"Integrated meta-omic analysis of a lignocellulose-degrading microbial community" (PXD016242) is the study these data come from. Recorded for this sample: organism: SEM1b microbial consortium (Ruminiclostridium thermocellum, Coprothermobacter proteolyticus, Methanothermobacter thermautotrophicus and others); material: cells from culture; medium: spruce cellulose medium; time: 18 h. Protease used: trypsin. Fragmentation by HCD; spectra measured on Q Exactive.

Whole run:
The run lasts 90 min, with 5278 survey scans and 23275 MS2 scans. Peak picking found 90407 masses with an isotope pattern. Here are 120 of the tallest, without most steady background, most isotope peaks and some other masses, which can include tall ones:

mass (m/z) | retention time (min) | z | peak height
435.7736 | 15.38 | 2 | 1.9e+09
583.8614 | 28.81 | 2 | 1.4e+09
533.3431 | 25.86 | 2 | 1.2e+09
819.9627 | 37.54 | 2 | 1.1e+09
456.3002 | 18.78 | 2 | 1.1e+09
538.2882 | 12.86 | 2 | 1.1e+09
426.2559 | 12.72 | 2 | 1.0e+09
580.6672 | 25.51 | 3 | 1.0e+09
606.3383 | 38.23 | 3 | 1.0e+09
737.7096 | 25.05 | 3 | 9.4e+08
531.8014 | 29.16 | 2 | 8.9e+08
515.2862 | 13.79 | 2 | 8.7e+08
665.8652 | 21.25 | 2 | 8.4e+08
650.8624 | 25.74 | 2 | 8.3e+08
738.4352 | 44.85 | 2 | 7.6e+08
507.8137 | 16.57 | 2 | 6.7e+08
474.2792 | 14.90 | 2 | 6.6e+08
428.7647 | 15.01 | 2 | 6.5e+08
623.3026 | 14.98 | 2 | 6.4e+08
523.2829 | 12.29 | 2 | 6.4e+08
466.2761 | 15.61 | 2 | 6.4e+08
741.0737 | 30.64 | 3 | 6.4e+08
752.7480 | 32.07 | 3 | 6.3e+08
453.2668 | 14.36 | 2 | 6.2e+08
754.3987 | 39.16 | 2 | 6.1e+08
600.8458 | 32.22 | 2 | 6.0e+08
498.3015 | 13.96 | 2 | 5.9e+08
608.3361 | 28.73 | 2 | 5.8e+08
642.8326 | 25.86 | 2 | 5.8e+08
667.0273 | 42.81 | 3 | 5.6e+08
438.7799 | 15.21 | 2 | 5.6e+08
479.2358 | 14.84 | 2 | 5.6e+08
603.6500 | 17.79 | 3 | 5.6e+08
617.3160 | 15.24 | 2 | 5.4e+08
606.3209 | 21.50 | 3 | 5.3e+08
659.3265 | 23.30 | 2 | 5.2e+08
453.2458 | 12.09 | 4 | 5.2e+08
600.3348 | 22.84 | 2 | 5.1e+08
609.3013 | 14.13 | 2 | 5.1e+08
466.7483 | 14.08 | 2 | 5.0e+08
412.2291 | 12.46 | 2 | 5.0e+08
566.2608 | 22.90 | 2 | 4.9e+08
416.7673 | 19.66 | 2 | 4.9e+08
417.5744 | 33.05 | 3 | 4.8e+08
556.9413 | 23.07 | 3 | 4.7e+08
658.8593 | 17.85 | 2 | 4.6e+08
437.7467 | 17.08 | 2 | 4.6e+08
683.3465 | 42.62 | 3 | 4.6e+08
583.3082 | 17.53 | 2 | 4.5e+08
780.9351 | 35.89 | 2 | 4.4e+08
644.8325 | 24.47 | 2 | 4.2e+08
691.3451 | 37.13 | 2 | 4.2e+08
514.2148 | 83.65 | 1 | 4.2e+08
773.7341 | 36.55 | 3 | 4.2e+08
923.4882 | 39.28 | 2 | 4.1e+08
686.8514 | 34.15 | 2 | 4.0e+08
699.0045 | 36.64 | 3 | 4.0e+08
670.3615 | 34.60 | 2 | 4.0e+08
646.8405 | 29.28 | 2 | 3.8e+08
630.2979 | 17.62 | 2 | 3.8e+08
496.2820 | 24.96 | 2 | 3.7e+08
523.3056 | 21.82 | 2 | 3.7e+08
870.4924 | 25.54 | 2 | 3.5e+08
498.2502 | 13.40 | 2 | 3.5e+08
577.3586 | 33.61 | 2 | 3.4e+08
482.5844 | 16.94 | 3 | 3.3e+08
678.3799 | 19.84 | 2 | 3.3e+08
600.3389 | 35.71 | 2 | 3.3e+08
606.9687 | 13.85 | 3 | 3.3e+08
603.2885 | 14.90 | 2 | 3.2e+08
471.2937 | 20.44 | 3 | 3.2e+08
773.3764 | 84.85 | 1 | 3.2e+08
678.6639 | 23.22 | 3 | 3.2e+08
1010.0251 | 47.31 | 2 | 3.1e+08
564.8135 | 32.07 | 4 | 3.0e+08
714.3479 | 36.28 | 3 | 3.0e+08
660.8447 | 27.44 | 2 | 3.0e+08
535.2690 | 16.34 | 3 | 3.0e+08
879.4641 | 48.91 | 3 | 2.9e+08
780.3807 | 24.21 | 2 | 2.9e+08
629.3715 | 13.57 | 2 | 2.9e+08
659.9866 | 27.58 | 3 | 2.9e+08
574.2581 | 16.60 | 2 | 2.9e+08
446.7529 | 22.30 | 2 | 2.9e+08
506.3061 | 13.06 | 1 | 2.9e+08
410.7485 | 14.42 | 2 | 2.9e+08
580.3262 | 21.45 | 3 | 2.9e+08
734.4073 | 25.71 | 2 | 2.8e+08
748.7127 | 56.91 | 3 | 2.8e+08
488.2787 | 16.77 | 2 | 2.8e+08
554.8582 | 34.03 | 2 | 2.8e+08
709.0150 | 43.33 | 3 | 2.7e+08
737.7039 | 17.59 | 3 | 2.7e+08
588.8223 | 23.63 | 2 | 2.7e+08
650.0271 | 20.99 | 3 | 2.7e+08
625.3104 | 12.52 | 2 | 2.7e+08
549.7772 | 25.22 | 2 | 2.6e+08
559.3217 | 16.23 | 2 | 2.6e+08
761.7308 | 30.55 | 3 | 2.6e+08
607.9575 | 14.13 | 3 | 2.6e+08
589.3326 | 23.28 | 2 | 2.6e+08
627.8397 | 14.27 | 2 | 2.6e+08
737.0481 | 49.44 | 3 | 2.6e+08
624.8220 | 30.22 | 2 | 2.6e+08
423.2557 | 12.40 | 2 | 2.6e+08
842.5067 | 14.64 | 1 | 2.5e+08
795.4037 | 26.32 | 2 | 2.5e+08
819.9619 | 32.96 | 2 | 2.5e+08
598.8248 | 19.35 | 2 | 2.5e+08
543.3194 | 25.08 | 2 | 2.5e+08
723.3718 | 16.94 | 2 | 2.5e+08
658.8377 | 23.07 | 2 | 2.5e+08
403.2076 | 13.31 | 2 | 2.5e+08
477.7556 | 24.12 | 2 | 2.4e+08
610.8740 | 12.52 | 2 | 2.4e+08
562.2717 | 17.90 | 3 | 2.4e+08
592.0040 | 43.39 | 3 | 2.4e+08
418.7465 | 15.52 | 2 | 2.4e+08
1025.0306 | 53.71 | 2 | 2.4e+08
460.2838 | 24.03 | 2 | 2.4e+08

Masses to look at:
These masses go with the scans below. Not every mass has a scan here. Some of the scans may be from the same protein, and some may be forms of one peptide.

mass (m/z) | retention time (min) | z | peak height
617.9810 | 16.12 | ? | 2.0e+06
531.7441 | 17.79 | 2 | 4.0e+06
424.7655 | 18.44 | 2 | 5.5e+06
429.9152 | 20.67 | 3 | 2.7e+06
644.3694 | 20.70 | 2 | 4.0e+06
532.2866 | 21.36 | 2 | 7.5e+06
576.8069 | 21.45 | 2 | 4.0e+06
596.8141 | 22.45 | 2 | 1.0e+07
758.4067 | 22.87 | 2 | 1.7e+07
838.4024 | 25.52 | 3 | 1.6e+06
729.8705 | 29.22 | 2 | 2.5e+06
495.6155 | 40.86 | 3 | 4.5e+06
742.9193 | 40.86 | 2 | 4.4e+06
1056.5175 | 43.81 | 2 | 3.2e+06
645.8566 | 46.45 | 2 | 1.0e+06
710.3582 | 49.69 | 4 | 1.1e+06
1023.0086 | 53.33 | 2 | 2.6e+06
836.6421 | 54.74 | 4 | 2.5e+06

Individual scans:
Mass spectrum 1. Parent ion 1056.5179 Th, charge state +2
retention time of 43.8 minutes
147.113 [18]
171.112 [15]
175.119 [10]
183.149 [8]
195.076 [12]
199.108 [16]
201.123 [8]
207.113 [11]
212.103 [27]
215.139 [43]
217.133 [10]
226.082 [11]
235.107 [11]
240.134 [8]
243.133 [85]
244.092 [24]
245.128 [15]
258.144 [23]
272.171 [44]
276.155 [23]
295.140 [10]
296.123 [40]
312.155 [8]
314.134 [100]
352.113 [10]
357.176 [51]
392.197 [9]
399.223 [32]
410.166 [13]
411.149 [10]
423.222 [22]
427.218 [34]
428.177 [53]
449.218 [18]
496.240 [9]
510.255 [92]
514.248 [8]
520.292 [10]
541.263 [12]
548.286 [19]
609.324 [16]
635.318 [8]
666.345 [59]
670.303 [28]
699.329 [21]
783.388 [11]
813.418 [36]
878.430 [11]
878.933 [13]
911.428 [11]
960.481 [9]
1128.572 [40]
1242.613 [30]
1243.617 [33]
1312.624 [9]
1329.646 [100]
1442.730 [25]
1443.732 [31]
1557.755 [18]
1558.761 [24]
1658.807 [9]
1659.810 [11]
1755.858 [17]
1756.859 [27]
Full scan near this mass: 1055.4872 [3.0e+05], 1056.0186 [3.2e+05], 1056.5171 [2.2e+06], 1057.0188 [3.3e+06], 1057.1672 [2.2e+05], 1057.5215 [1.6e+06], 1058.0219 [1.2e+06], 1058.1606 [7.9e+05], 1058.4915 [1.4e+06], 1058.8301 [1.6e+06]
Putative peptide: no reliable match

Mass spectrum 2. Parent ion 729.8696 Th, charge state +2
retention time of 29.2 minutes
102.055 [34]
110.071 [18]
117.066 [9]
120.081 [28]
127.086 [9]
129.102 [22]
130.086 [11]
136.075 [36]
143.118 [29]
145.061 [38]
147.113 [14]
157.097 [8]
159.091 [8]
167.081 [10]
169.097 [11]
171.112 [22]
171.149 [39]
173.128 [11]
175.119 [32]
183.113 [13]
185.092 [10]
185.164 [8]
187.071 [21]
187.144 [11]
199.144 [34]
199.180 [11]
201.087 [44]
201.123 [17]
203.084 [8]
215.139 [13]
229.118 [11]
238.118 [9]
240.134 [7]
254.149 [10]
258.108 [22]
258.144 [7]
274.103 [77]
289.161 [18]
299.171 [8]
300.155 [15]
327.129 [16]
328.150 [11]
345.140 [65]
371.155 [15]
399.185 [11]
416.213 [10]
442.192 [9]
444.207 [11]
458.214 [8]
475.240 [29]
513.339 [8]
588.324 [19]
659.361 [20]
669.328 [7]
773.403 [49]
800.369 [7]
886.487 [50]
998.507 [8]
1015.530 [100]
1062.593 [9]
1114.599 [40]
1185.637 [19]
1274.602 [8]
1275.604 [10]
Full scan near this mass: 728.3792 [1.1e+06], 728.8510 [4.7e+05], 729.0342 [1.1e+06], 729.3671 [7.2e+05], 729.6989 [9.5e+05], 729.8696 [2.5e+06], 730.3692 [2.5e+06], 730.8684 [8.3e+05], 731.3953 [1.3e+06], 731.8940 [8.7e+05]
Putative peptide: SGEAVELNALWNR - almost certain, 99%
Source protein: LL-diaminopimelate aminotransferase (dapL1, L7VMI1, Thermoclostridium stercorarium)
Fragment matches:
* 102.06 = immonium E
* 117.07 = a2
* 143.12 = int AV-CO
* 145.06 = b2
* 159.09 = immonium W
* 171.11 = int AV
* 175.12 = y1
* 187.07 = int GE
* 201.09 = int EA
* 201.12 = int VE-CO
* 229.12 = int VE
* 258.11 = int GEA
* 274.10 = b3
* 289.16 = y2
* 299.17 = int LNA
* 300.16 = int EAV
* 327.13 = b4-H2O
* 345.14 = b4
* 416.21 = a5
* 444.21 = b5
* 458.21 = y3-NH3
* 475.24 = y3
* 588.32 = y4
* 659.36 = y5
* 773.40 = y6
* 800.37 = b8
* 886.49 = y7
* 998.51 = y8-NH3
* 1015.53 = y8
* 1114.60 = y9
* 1185.64 = y10

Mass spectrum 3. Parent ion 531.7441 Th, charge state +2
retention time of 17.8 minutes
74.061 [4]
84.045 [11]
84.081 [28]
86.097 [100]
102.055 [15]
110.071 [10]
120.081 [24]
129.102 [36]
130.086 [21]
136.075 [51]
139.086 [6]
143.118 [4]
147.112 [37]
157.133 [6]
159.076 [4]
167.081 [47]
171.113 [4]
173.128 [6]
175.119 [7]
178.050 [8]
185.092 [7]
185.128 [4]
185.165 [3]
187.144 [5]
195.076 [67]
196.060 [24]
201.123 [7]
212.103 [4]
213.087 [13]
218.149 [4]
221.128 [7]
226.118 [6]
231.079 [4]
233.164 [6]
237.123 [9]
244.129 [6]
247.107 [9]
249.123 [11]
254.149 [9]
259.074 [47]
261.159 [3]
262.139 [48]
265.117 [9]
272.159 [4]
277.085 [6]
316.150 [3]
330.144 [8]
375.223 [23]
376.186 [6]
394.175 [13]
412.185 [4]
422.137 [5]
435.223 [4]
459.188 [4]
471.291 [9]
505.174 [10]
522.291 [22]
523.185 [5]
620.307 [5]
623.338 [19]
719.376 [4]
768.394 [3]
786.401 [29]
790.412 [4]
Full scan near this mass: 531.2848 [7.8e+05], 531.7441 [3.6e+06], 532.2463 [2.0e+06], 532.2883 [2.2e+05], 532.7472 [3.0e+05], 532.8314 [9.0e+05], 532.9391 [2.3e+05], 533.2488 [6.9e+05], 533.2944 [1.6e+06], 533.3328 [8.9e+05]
Putative peptide: EM(ox)YTFLDK - almost certain, 99%
Source protein: Histidine--tRNA ligase (hisS, A3DF35, Acetivibrio thermocellus)
Fragment matches:
* 74.06 = immonium T
* 84.05 = immonium E-H2O
* 84.08 = immonium K-NH3
* 86.10 = immonium L/I
* 102.06 = a1
* 120.08 = immonium F
* 129.10 = y1-H2O
* 130.09 = y1-NH3
* 136.08 = immonium Y
* 147.11 = y1
* 213.09 = b2-CH4SO
* 221.13 = int TF-CO
* 233.16 = int FL-CO
* 237.12 = int YT-CO
* 244.13 = y2-H2O
* 247.11 = int YT-H2O
* 249.12 = int TF
* 259.07 = b2-H2O
* 261.16 = int FL
* 262.14 = y2
* 265.12 = int YT
* 277.09 = b2
* 375.22 = y3
* 376.19 = int FLD
* 394.18 = int YTF-H2O
* 412.19 = int YTF
* 422.14 = b3-H2O
* 522.29 = y4
* 523.19 = b4-H2O
* 623.34 = y5
* 768.39 = y6-H2O
* 786.40 = y6

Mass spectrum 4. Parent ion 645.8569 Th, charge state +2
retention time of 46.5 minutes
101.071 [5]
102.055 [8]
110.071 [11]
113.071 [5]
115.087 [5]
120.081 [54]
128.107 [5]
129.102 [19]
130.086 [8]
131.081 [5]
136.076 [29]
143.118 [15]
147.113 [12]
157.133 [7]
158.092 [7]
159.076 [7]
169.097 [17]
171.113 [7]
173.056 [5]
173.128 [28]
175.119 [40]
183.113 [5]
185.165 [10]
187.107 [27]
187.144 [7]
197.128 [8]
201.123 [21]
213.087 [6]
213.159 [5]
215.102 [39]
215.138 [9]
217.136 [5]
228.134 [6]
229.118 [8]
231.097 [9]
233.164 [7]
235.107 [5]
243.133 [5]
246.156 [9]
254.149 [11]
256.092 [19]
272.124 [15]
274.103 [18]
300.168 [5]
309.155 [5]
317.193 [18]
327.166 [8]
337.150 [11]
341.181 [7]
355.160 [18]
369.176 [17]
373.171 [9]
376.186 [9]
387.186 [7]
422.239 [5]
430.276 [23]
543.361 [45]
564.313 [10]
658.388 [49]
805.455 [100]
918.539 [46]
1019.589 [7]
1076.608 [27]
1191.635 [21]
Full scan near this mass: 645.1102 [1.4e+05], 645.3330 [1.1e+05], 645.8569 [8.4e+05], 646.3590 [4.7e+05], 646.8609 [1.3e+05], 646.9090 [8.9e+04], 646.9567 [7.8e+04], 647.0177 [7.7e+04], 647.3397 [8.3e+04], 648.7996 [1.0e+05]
Putative peptide: VDGTLFDILAAR - almost certain, 99%
Source protein: DNA polymerase subunit beta (HA285_04475, A0A7J4MVW0, Methanothermobacter thermautotrophicus)
Fragment matches:
* 120.08 = immonium F
* 131.08 = int GT-CO
* 158.09 = y1-NH3
* 159.08 = int GT
* 173.06 = int DG
* 175.12 = y1
* 187.11 = a2
* 187.14 = int TL-CO
* 197.13 = int TL-H2O
* 201.12 = int DI-CO
* 215.10 = b2
* 215.14 = int TL
* 229.12 = int DI
* 246.16 = y2
* 256.09 = int DGT-H2O
* 272.12 = b3
* 274.10 = int DGT
* 300.17 = y3-NH3
* 317.19 = y3
* 355.16 = b4-H2O
* 373.17 = b4
* 376.19 = int LFD
* 387.19 = int DGTL
* 430.28 = y4
* 543.36 = y5
* 658.39 = y6
* 805.46 = y7
* 918.54 = y8
* 1019.59 = y9
* 1076.61 = y10
* 1191.64 = y11

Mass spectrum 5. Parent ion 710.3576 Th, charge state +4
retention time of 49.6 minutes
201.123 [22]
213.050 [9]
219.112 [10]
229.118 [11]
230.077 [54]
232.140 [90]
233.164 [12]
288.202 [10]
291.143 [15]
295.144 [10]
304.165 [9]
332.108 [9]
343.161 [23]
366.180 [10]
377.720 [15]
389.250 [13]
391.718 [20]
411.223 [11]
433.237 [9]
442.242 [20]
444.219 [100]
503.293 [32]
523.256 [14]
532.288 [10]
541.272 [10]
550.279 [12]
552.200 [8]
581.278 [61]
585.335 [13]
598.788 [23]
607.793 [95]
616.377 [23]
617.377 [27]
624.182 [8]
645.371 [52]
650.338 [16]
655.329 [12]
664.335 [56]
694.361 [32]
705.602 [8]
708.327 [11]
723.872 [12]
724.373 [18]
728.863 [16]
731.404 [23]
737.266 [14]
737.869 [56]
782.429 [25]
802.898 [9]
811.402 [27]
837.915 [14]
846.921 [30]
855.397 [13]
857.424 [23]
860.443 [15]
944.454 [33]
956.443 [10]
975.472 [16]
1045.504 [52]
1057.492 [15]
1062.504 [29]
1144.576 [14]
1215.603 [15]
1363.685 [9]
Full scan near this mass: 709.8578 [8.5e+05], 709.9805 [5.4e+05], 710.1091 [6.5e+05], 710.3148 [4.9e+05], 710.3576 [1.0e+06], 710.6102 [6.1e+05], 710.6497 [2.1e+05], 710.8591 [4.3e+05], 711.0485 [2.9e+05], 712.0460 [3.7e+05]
Putative peptide: IRDFIHTTDDLFFAVTSYLHPDGR via the M+2 peak - almost certain, 99%
Source protein: DNA polymerase subunit beta (HA285_04475, A0A7J4MVW0, Methanothermobacter thermautotrophicus)
Fragment matches:
* 201.12 = int VT
* 219.11 = int FA
* 229.12 = int DL
* 232.14 = y2
* 291.14 = y5++
* 295.14 = int FF
* 332.11 = int TDD
* 366.18 = int FFA
* 391.72 = b6++
* 433.24 = b7-H2O++
* 442.24 = b7++
* 444.22 = y4
* 523.26 = y9++
* 532.29 = b4
* 541.27 = b13+++
* 550.28 = b9++
* 581.28 = y5
* 598.79 = b10-H2O++
* 607.79 = b10++
* 617.38 = a5
* 645.37 = b5
* 655.33 = b11-H2O++
* 664.34 = b11++
* 694.36 = y6
* 705.60 = prec-NH3++++
* 728.86 = b12-H2O++
* 737.87 = b12++
* 782.43 = b6
* 811.40 = b13++
* 837.92 = b14-H2O++
* 846.92 = b14++
* 857.42 = y7
* 944.45 = y8
* 1045.50 = y9
* 1144.58 = y10
* 1215.60 = y11

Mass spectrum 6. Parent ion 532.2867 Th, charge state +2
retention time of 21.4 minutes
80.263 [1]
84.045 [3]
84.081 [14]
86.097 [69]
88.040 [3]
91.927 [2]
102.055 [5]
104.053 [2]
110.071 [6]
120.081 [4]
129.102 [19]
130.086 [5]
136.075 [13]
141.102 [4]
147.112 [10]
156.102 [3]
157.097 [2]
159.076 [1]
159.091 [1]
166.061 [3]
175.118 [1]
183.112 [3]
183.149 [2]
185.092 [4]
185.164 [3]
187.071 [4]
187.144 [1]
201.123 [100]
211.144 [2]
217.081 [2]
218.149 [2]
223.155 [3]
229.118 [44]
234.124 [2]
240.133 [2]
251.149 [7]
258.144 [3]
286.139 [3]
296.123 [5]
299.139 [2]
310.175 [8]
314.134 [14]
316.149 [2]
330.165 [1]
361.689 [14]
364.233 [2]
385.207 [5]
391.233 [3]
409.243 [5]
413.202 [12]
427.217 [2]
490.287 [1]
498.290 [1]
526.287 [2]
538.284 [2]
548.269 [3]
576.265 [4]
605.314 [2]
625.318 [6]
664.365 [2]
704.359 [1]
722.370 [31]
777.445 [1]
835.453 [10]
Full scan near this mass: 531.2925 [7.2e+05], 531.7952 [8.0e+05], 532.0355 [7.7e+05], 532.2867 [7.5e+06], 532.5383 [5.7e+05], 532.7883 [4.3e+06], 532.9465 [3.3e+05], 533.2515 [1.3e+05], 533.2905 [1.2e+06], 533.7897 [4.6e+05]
Putative peptide: DILPSEVYK - almost certain, 99%
Source protein: Histidine--tRNA ligase (hisS, A3DF35, Acetivibrio thermocellus)
Fragment matches:
* 84.05 = immonium E-H2O
* 84.08 = immonium K-NH3
* 86.10 = immonium L/I
* 88.04 = a1
* 102.06 = immonium E
* 129.10 = y1-H2O
* 130.09 = y1-NH3
* 136.08 = immonium Y
* 147.11 = y1
* 157.10 = int PS-CO
* 183.15 = int LP-CO
* 185.09 = int PS
* 201.12 = a2
* 211.14 = int LP
* 217.08 = int SE
* 229.12 = b2
* 296.12 = int PSE-H2O
* 310.18 = y2
* 314.13 = int PSE
* 316.15 = int SEV
* 361.69 = y6++
* 409.24 = y3
* 413.20 = int PSEV
* 427.22 = int LPSE
* 498.29 = a5
* 526.29 = b5
* 538.28 = y4
* 576.27 = int PSEVY
* 625.32 = y5
* 704.36 = y6-H2O
* 722.37 = y6
* 835.45 = y7
Looks chimeric with: GEVISVSPFK (2+, m/z 531.80): b2 187.07, b3 286.14, y3 391.23, y6 664.37, y7 777.45

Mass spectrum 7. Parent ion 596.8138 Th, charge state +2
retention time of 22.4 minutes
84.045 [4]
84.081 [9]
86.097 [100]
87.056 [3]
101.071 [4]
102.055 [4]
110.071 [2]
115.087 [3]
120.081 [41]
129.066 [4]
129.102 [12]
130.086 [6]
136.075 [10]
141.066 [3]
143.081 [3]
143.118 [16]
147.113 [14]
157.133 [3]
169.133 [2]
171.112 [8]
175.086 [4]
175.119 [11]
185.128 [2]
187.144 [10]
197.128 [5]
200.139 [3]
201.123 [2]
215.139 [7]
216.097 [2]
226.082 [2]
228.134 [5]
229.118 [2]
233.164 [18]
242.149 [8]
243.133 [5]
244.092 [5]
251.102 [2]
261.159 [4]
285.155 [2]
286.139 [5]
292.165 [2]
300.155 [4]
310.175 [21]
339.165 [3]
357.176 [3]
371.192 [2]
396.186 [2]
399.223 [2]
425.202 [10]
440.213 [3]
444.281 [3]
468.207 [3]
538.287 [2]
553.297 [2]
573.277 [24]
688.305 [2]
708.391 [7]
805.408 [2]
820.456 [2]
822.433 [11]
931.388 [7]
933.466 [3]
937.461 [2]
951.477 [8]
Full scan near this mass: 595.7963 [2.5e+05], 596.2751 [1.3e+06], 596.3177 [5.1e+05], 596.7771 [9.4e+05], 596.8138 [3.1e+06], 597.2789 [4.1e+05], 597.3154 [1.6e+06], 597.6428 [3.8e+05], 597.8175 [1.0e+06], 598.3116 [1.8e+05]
Putative peptide: AGLENLGIDYK - almost certain, 99%
Source protein: Histidine--tRNA ligase (hisS, A3DF35, Acetivibrio thermocellus)
Fragment matches:
* 84.05 = immonium E-H2O
* 84.08 = immonium K-NH3
* 86.10 = immonium L/I
* 87.06 = immonium N
* 101.07 = a2
* 102.06 = immonium E
* 129.07 = b2
* 129.10 = y1-H2O
* 130.09 = y1-NH3
* 136.08 = immonium Y
* 143.12 = int GL-CO
* 147.11 = y1
* 171.11 = int GL
* 200.14 = int NL-CO
* 201.12 = int ID-CO
* 215.14 = int LE-CO
* 216.10 = int EN-CO
* 226.08 = int EN-H2O
* 228.13 = int NL
* 229.12 = int ID
* 242.15 = b3
* 243.13 = int LE
* 244.09 = int EN
* 285.16 = int NLG
* 286.14 = int GID
* 292.17 = y2-H2O
* 300.16 = int GLE
* 310.18 = y2
* 339.17 = int LEN-H2O
* 357.18 = int LEN
* 371.19 = b4
* 399.22 = int LGID
* 425.20 = y3
* 468.21 = b5-NH3
* 538.29 = y4
* 708.39 = y6
* 805.41 = y7-NH3
* 822.43 = y7
* 933.47 = y8-H2O
* 951.48 = y8

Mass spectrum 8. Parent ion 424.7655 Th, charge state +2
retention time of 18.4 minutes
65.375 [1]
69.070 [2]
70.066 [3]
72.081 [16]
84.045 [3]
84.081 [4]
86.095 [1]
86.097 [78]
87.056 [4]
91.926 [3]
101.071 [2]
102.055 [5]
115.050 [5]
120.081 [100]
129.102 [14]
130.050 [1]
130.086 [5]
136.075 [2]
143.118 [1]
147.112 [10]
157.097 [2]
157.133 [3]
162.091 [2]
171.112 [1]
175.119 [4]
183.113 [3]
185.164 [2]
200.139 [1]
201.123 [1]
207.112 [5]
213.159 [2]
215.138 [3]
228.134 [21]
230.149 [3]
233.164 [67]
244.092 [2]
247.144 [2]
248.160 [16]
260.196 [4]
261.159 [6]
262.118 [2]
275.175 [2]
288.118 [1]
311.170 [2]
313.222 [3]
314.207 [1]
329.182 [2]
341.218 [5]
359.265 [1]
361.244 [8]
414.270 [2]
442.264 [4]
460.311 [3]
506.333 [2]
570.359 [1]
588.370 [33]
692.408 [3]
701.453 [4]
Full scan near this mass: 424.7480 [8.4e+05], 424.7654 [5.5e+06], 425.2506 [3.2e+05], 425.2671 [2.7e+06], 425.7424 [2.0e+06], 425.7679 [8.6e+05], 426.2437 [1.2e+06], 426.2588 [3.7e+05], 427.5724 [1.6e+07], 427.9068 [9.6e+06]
Putative peptide: FIGAVLTK - almost certain, 99%
Source protein: non-specific protein-tyrosine kinase (Cthe_1363, A3DF66, Acetivibrio thermocellus)
Fragment matches:
* 72.08 = immonium V
* 84.08 = immonium K-NH3
* 86.10 = immonium L/I
* 120.08 = immonium F
* 129.10 = y1-H2O
* 130.09 = y1-NH3
* 143.12 = int IG-CO
* 147.11 = y1
* 171.11 = int IG
* 185.16 = int VL-CO
* 213.16 = int VL
* 215.14 = int LT
* 228.13 = int GAV
* 230.15 = y2-H2O
* 233.16 = a2
* 248.16 = y2
* 261.16 = b2
* 314.21 = int VLT
* 341.22 = int IGAV
* 361.24 = y3
* 460.31 = y4
* 570.36 = y6-H2O
* 588.37 = y6
* 701.45 = y7

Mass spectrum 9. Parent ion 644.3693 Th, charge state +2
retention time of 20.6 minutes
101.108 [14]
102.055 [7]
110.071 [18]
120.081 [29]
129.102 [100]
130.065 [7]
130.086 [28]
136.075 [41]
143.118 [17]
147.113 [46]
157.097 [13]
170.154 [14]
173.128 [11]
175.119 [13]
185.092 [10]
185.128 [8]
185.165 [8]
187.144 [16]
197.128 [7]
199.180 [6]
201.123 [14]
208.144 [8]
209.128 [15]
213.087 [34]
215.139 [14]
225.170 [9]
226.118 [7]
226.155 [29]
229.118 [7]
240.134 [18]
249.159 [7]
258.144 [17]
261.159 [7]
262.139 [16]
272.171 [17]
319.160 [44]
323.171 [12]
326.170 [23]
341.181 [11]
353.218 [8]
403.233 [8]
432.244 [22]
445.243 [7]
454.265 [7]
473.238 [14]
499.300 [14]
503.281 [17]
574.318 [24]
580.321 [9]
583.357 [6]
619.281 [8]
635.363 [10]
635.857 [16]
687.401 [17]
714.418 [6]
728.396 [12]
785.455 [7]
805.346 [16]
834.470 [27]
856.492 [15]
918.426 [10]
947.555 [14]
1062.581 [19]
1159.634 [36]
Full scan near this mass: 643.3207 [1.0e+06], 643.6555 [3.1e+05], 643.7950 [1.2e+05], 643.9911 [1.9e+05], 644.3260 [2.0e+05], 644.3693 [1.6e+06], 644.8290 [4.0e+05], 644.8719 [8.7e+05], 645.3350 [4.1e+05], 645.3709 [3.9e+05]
Putative peptide: KPDIFIAAIGDK - almost certain, 99%
Source protein: Histidine--tRNA ligase (hisS, A3DF35, Acetivibrio thermocellus)
Fragment matches:
* 101.11 = a1
* 120.08 = immonium F
* 129.10 = y1-H2O
* 130.09 = y1-NH3
* 147.11 = y1
* 185.09 = int PD-CO
* 185.13 = int IA
* 201.12 = int DI-CO
* 208.14 = b2-H2O
* 209.13 = b2-NH3
* 213.09 = int PD
* 226.16 = b2
* 229.12 = int DI
* 261.16 = int IF
* 262.14 = y2
* 319.16 = y3
* 323.17 = b3-H2O
* 326.17 = int PDI
* 341.18 = b3
* 403.23 = int FIAA
* 432.24 = y4
* 454.27 = b4
* 473.24 = int PDIF
* 503.28 = y5
* 574.32 = y6
* 580.32 = y11++
* 635.36 = prec-H2O++
* 635.86 = prec-NH3++
* 687.40 = y7
* 714.42 = b6
* 785.46 = b7
* 834.47 = y8
* 856.49 = b8
* 947.56 = y9
* 1062.58 = y10
* 1159.63 = y11

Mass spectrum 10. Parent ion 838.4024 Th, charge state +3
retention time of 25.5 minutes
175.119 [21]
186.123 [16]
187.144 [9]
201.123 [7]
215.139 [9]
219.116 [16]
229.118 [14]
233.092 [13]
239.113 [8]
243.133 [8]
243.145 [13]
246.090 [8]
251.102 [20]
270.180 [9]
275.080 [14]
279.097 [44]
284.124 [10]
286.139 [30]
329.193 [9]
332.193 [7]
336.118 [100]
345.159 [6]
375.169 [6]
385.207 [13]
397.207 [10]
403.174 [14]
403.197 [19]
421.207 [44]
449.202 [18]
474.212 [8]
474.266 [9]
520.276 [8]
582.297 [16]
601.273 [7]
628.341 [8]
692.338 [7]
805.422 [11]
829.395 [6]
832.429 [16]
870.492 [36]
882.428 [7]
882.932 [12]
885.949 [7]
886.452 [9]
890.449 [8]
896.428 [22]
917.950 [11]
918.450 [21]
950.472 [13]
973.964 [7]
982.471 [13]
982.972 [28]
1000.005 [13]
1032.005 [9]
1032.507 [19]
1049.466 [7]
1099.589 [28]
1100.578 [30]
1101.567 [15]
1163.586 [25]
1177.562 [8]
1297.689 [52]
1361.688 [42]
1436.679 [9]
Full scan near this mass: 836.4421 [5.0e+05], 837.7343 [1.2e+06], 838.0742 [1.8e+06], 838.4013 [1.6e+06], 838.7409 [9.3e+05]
Putative peptide: YDGLVEAC(cam)GGKPTPGIGFAM(ox)GLER via the M+2 peak - almost certain, 99%
Source protein: Histidine--tRNA ligase (hisS, A3DF35, Acetivibrio thermocellus)
Fragment matches:
* 175.12 = y1
* 243.15 = int GGK
* 251.10 = a2
* 270.18 = int GLV
* 275.08 = int C(cam)GG
* 279.10 = b2
* 286.14 = int DGL
* 336.12 = b3
* 385.21 = int DGLV
* 403.17 = int C(cam)GGK
* 421.21 = a4
* 449.20 = b4
* 474.27 = y4
* 582.30 = y11++
* 628.34 = y6-CH4SO
* 692.34 = y6
* 832.43 = y8-CH4SO
* 882.43 = y17++
* 882.93 = y17++ iso1
* 885.95 = y18-CH4SO++
* 886.45 = y18-CH4SO++ iso1
* 896.43 = y8
* 917.95 = y18++
* 918.45 = y18++ iso1
* 950.47 = y19-CH4SO++
* 973.96 = y19-NH3++
* 982.47 = y19++
* 982.97 = y19++ iso1
* 1000.01 = y20-CH4SO++
* 1032.01 = y20++
* 1032.51 = y20++ iso1
* 1099.59 = y11-CH4SO
* 1163.59 = y11
* 1297.69 = y13-CH4SO
* 1361.69 = y13

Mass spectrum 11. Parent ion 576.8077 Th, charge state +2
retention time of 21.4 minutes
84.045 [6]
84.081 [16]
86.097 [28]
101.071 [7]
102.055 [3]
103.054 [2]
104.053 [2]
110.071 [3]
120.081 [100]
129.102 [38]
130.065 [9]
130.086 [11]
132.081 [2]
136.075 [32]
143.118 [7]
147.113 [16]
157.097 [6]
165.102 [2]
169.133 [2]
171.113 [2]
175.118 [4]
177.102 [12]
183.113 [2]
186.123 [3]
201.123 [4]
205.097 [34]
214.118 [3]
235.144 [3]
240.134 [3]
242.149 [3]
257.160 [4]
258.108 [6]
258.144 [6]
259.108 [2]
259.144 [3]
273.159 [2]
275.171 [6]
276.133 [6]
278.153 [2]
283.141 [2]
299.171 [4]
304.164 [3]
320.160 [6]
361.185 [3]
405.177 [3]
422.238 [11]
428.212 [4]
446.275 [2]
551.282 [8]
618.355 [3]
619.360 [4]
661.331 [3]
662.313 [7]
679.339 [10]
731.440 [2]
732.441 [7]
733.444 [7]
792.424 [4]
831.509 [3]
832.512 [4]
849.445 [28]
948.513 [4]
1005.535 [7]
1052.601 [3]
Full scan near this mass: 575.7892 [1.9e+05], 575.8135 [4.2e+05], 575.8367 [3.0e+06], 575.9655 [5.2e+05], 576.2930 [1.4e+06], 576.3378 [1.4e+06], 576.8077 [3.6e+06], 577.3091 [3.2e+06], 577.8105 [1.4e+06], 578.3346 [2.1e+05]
Putative peptide: FGVGIQEFQK - almost certain, 99%
Source protein: non-specific protein-tyrosine kinase (Cthe_1363, A3DF66, Acetivibrio thermocellus)
Fragment matches:
* 84.05 = immonium E-H2O
* 84.08 = immonium K-NH3
* 86.10 = immonium L/I
* 101.07 = immonium Q
* 102.06 = immonium E
* 120.08 = immonium F
* 129.10 = y1-H2O
* 130.09 = y1-NH3
* 143.12 = int GI-CO
* 147.11 = y1
* 157.10 = int GV
* 171.11 = int GI
* 177.10 = a2
* 205.10 = b2
* 214.12 = int GVG
* 242.15 = int IQ
* 257.16 = y2-H2O
* 258.11 = int QE
* 258.14 = y2-NH3
* 275.17 = y2
* 276.13 = int FQ
* 299.17 = int GIQ
* 304.16 = b3
* 361.19 = b4
* 405.18 = int QEF
* 422.24 = y3
* 428.21 = int GIQE
* 551.28 = y4
* 661.33 = y5-H2O
* 662.31 = y5-NH3
* 679.34 = y5
* 792.42 = y6
* 849.45 = y7
* 948.51 = y8
* 1005.54 = y9

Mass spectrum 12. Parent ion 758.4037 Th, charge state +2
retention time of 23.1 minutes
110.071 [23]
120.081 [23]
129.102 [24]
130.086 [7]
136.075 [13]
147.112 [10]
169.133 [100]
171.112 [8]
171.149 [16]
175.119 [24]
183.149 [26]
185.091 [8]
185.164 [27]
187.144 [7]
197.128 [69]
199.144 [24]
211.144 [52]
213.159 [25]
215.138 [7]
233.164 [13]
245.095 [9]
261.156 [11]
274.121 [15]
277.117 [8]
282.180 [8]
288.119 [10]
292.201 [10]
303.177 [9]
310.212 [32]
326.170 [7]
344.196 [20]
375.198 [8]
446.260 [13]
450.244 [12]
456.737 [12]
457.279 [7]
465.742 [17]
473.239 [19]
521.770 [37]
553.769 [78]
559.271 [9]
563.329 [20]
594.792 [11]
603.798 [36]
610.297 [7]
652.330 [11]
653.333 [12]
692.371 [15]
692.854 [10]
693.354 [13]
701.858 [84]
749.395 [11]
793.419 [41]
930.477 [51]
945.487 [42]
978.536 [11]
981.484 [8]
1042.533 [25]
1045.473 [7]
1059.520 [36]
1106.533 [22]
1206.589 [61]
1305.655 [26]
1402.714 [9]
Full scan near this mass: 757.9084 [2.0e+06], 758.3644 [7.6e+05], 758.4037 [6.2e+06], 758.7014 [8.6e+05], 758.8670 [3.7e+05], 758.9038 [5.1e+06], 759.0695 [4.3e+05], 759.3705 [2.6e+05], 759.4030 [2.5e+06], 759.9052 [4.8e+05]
Putative peptide: IPVFEHTELFQR - almost certain, 99%
Source protein: Histidine--tRNA ligase (hisS, A3DF35, Acetivibrio thermocellus)
Fragment matches:
* 110.07 = immonium H
* 120.08 = immonium F
* 169.13 = int PV-CO
* 175.12 = y1
* 183.15 = a2
* 197.13 = int PV
* 211.14 = b2
* 277.12 = int FE
* 292.20 = b3-H2O
* 303.18 = y2
* 310.21 = b3
* 344.20 = int PVF
* 450.24 = y3
* 456.74 = y7-H2O++
* 457.28 = b4
* 465.74 = y7++
* 473.24 = int PVFE
* 563.33 = y4
* 594.79 = y9-H2O++
* 603.80 = y9++
* 610.30 = int PVFEH
* 653.33 = y10++
* 692.37 = y5
* 692.85 = y11-H2O++
* 693.35 = y11-H2O++ iso1
* 701.86 = y11++
* 749.40 = prec-H2O++
* 793.42 = y6
* 930.48 = y7
* 1059.52 = y8
* 1206.59 = y9
* 1305.66 = y10
* 1402.71 = y11

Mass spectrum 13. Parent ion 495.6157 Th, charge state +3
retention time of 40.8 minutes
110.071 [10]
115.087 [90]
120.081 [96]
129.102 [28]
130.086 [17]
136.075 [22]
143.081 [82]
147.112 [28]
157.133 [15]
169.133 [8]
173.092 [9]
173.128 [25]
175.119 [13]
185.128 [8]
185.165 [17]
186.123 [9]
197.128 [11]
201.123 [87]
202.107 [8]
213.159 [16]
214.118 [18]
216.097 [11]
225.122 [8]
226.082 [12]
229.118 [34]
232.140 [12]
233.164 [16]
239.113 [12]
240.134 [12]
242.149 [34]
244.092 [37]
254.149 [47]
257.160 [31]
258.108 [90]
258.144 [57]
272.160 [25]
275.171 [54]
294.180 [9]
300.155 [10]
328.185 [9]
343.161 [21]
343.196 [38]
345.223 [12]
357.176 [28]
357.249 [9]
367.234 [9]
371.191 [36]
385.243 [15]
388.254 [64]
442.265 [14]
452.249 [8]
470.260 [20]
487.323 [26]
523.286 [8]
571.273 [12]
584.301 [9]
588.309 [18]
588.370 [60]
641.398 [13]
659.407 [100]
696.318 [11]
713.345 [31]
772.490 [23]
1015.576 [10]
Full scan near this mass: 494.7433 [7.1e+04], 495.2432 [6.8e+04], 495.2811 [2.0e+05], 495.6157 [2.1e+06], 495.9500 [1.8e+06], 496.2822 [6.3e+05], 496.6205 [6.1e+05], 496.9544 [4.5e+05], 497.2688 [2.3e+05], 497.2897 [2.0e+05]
Putative peptide: AADIVNELATVIQK - almost certain, 99%
Source protein: non-specific protein-tyrosine kinase (Cthe_1363, A3DF66, Acetivibrio thermocellus)
Fragment matches:
* 115.09 = a2
* 129.10 = y1-H2O
* 130.09 = y1-NH3
* 143.08 = b2
* 147.11 = y1
* 157.13 = int LA-CO
* 173.09 = int AT
* 173.13 = int TV-CO
* 185.13 = int LA
* 185.17 = int IV-CO
* 186.12 = int VN-CO
* 201.12 = int TV
* 213.16 = int IV
* 214.12 = int VN
* 216.10 = int NE-CO
* 226.08 = int NE-H2O
* 229.12 = int DI
* 242.15 = int IQ
* 244.09 = int NE
* 254.15 = int ATV-H2O
* 257.16 = y2-H2O
* 258.11 = b3
* 258.14 = y2-NH3
* 272.16 = int ATV
* 275.17 = y2
* 300.16 = int ADI
* 328.19 = int DIV
* 343.16 = int VNE
* 343.20 = a4
* 357.18 = int NEL
* 371.19 = b4
* 385.24 = int LATV
* 388.25 = y3
* 442.27 = y8-H2O++
* 452.25 = b5-H2O
* 470.26 = b5
* 487.32 = y4
* 584.30 = b6
* 588.37 = y5
* 641.40 = y6-H2O
* 659.41 = y6
* 696.32 = b7-NH3
* 713.35 = b7
* 772.49 = y7
* 1015.58 = y9

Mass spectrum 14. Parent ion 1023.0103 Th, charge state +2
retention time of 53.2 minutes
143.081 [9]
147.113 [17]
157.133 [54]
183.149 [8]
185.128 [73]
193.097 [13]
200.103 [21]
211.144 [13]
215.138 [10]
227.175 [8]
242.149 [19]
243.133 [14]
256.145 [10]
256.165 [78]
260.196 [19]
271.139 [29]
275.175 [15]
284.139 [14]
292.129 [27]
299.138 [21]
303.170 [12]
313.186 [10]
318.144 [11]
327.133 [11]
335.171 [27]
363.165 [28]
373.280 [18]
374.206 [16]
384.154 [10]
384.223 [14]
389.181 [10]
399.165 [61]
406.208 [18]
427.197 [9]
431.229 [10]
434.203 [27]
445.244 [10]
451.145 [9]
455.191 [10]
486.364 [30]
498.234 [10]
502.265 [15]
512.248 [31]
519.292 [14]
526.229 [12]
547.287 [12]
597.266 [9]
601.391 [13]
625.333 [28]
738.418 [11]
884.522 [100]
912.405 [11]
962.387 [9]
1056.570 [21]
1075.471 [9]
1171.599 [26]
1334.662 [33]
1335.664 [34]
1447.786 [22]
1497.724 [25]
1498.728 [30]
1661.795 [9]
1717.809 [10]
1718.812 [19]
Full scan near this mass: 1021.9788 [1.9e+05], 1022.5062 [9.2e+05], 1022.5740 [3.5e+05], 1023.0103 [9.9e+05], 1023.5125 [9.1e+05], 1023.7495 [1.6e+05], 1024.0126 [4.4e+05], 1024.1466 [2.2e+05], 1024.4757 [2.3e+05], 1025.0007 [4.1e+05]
Putative peptide: no peptide assigned

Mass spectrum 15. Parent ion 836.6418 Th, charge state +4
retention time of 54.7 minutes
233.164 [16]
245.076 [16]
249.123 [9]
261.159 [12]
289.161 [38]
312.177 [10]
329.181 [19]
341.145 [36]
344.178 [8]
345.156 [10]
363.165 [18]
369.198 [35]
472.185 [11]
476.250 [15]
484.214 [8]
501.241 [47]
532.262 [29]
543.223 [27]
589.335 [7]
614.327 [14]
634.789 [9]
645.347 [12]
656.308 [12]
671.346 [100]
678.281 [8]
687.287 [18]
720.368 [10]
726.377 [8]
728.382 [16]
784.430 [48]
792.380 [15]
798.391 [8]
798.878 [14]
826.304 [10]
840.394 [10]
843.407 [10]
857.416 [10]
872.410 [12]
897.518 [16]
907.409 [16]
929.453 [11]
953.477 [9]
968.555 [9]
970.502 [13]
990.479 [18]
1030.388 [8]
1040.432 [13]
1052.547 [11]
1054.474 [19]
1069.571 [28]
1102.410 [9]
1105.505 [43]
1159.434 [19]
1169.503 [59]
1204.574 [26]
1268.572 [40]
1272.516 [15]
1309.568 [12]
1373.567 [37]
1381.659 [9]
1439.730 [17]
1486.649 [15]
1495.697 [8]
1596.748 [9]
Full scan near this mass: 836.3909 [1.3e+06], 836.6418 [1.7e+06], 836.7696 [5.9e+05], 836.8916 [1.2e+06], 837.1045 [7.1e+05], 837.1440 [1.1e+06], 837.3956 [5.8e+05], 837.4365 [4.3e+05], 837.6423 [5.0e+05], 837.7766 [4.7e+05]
Putative peptide: no confident match

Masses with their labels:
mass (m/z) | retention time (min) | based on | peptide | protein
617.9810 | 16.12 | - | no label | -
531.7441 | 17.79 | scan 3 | EM(ox)YTFLDK | hisS
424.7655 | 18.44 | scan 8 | FIGAVLTK | non-specific protein-tyrosine kinase (A3DF66)
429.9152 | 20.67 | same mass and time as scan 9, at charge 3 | KPDIFIAAIGDK | hisS
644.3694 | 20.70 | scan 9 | KPDIFIAAIGDK | hisS
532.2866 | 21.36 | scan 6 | DILPSEVYK | hisS
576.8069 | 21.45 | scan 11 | FGVGIQEFQK | non-specific protein-tyrosine kinase (A3DF66)
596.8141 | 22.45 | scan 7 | AGLENLGIDYK | hisS
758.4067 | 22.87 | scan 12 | IPVFEHTELFQR | hisS
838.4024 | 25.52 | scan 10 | YDGLVEAC(cam)GGKPTPGIGFAM(ox)GLER via the M+2 peak | hisS
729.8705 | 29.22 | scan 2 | SGEAVELNALWNR | dapL1
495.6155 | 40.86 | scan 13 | AADIVNELATVIQK | non-specific protein-tyrosine kinase (A3DF66)
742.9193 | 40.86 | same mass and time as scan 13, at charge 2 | AADIVNELATVIQK | non-specific protein-tyrosine kinase (A3DF66)
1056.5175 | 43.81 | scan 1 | no label | -
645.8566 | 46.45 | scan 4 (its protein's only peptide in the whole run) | VDGTLFDILAAR | DNA polymerase subunit beta (A0A7J4MVW0) (rests on one peptide)
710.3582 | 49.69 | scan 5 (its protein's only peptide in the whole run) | IRDFIHTTDDLFFAVTSYLHPDGR via the M+2 peak | DNA polymerase subunit beta (A0A7J4MVW0) (rests on one peptide)
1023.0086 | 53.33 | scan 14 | no label | -
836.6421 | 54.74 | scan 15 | no label | -

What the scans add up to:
- Scans 3, 6, 7, 9, 10 and 12: 6 peptides of Histidine--tRNA ligase (hisS, A3DF35, Acetivibrio thermocellus). These scans cover residues 11-19, 41-52, 64-71, 240-250, 286-309 and 326-337 of its 417 residues.
- Scans 4 and 5: 2 peptides of DNA polymerase subunit beta (HA285_04475, A0A7J4MVW0, Methanothermobacter thermautotrophicus). These scans cover residues 5-28 and 216-227 of its 340 residues.
- Scans 8, 11 and 13: 3 peptides of non-specific protein-tyrosine kinase (Cthe_1363, A3DF66, Acetivibrio thermocellus). These scans cover residues 97-106, 131-144 and 442-449 of its 464 residues.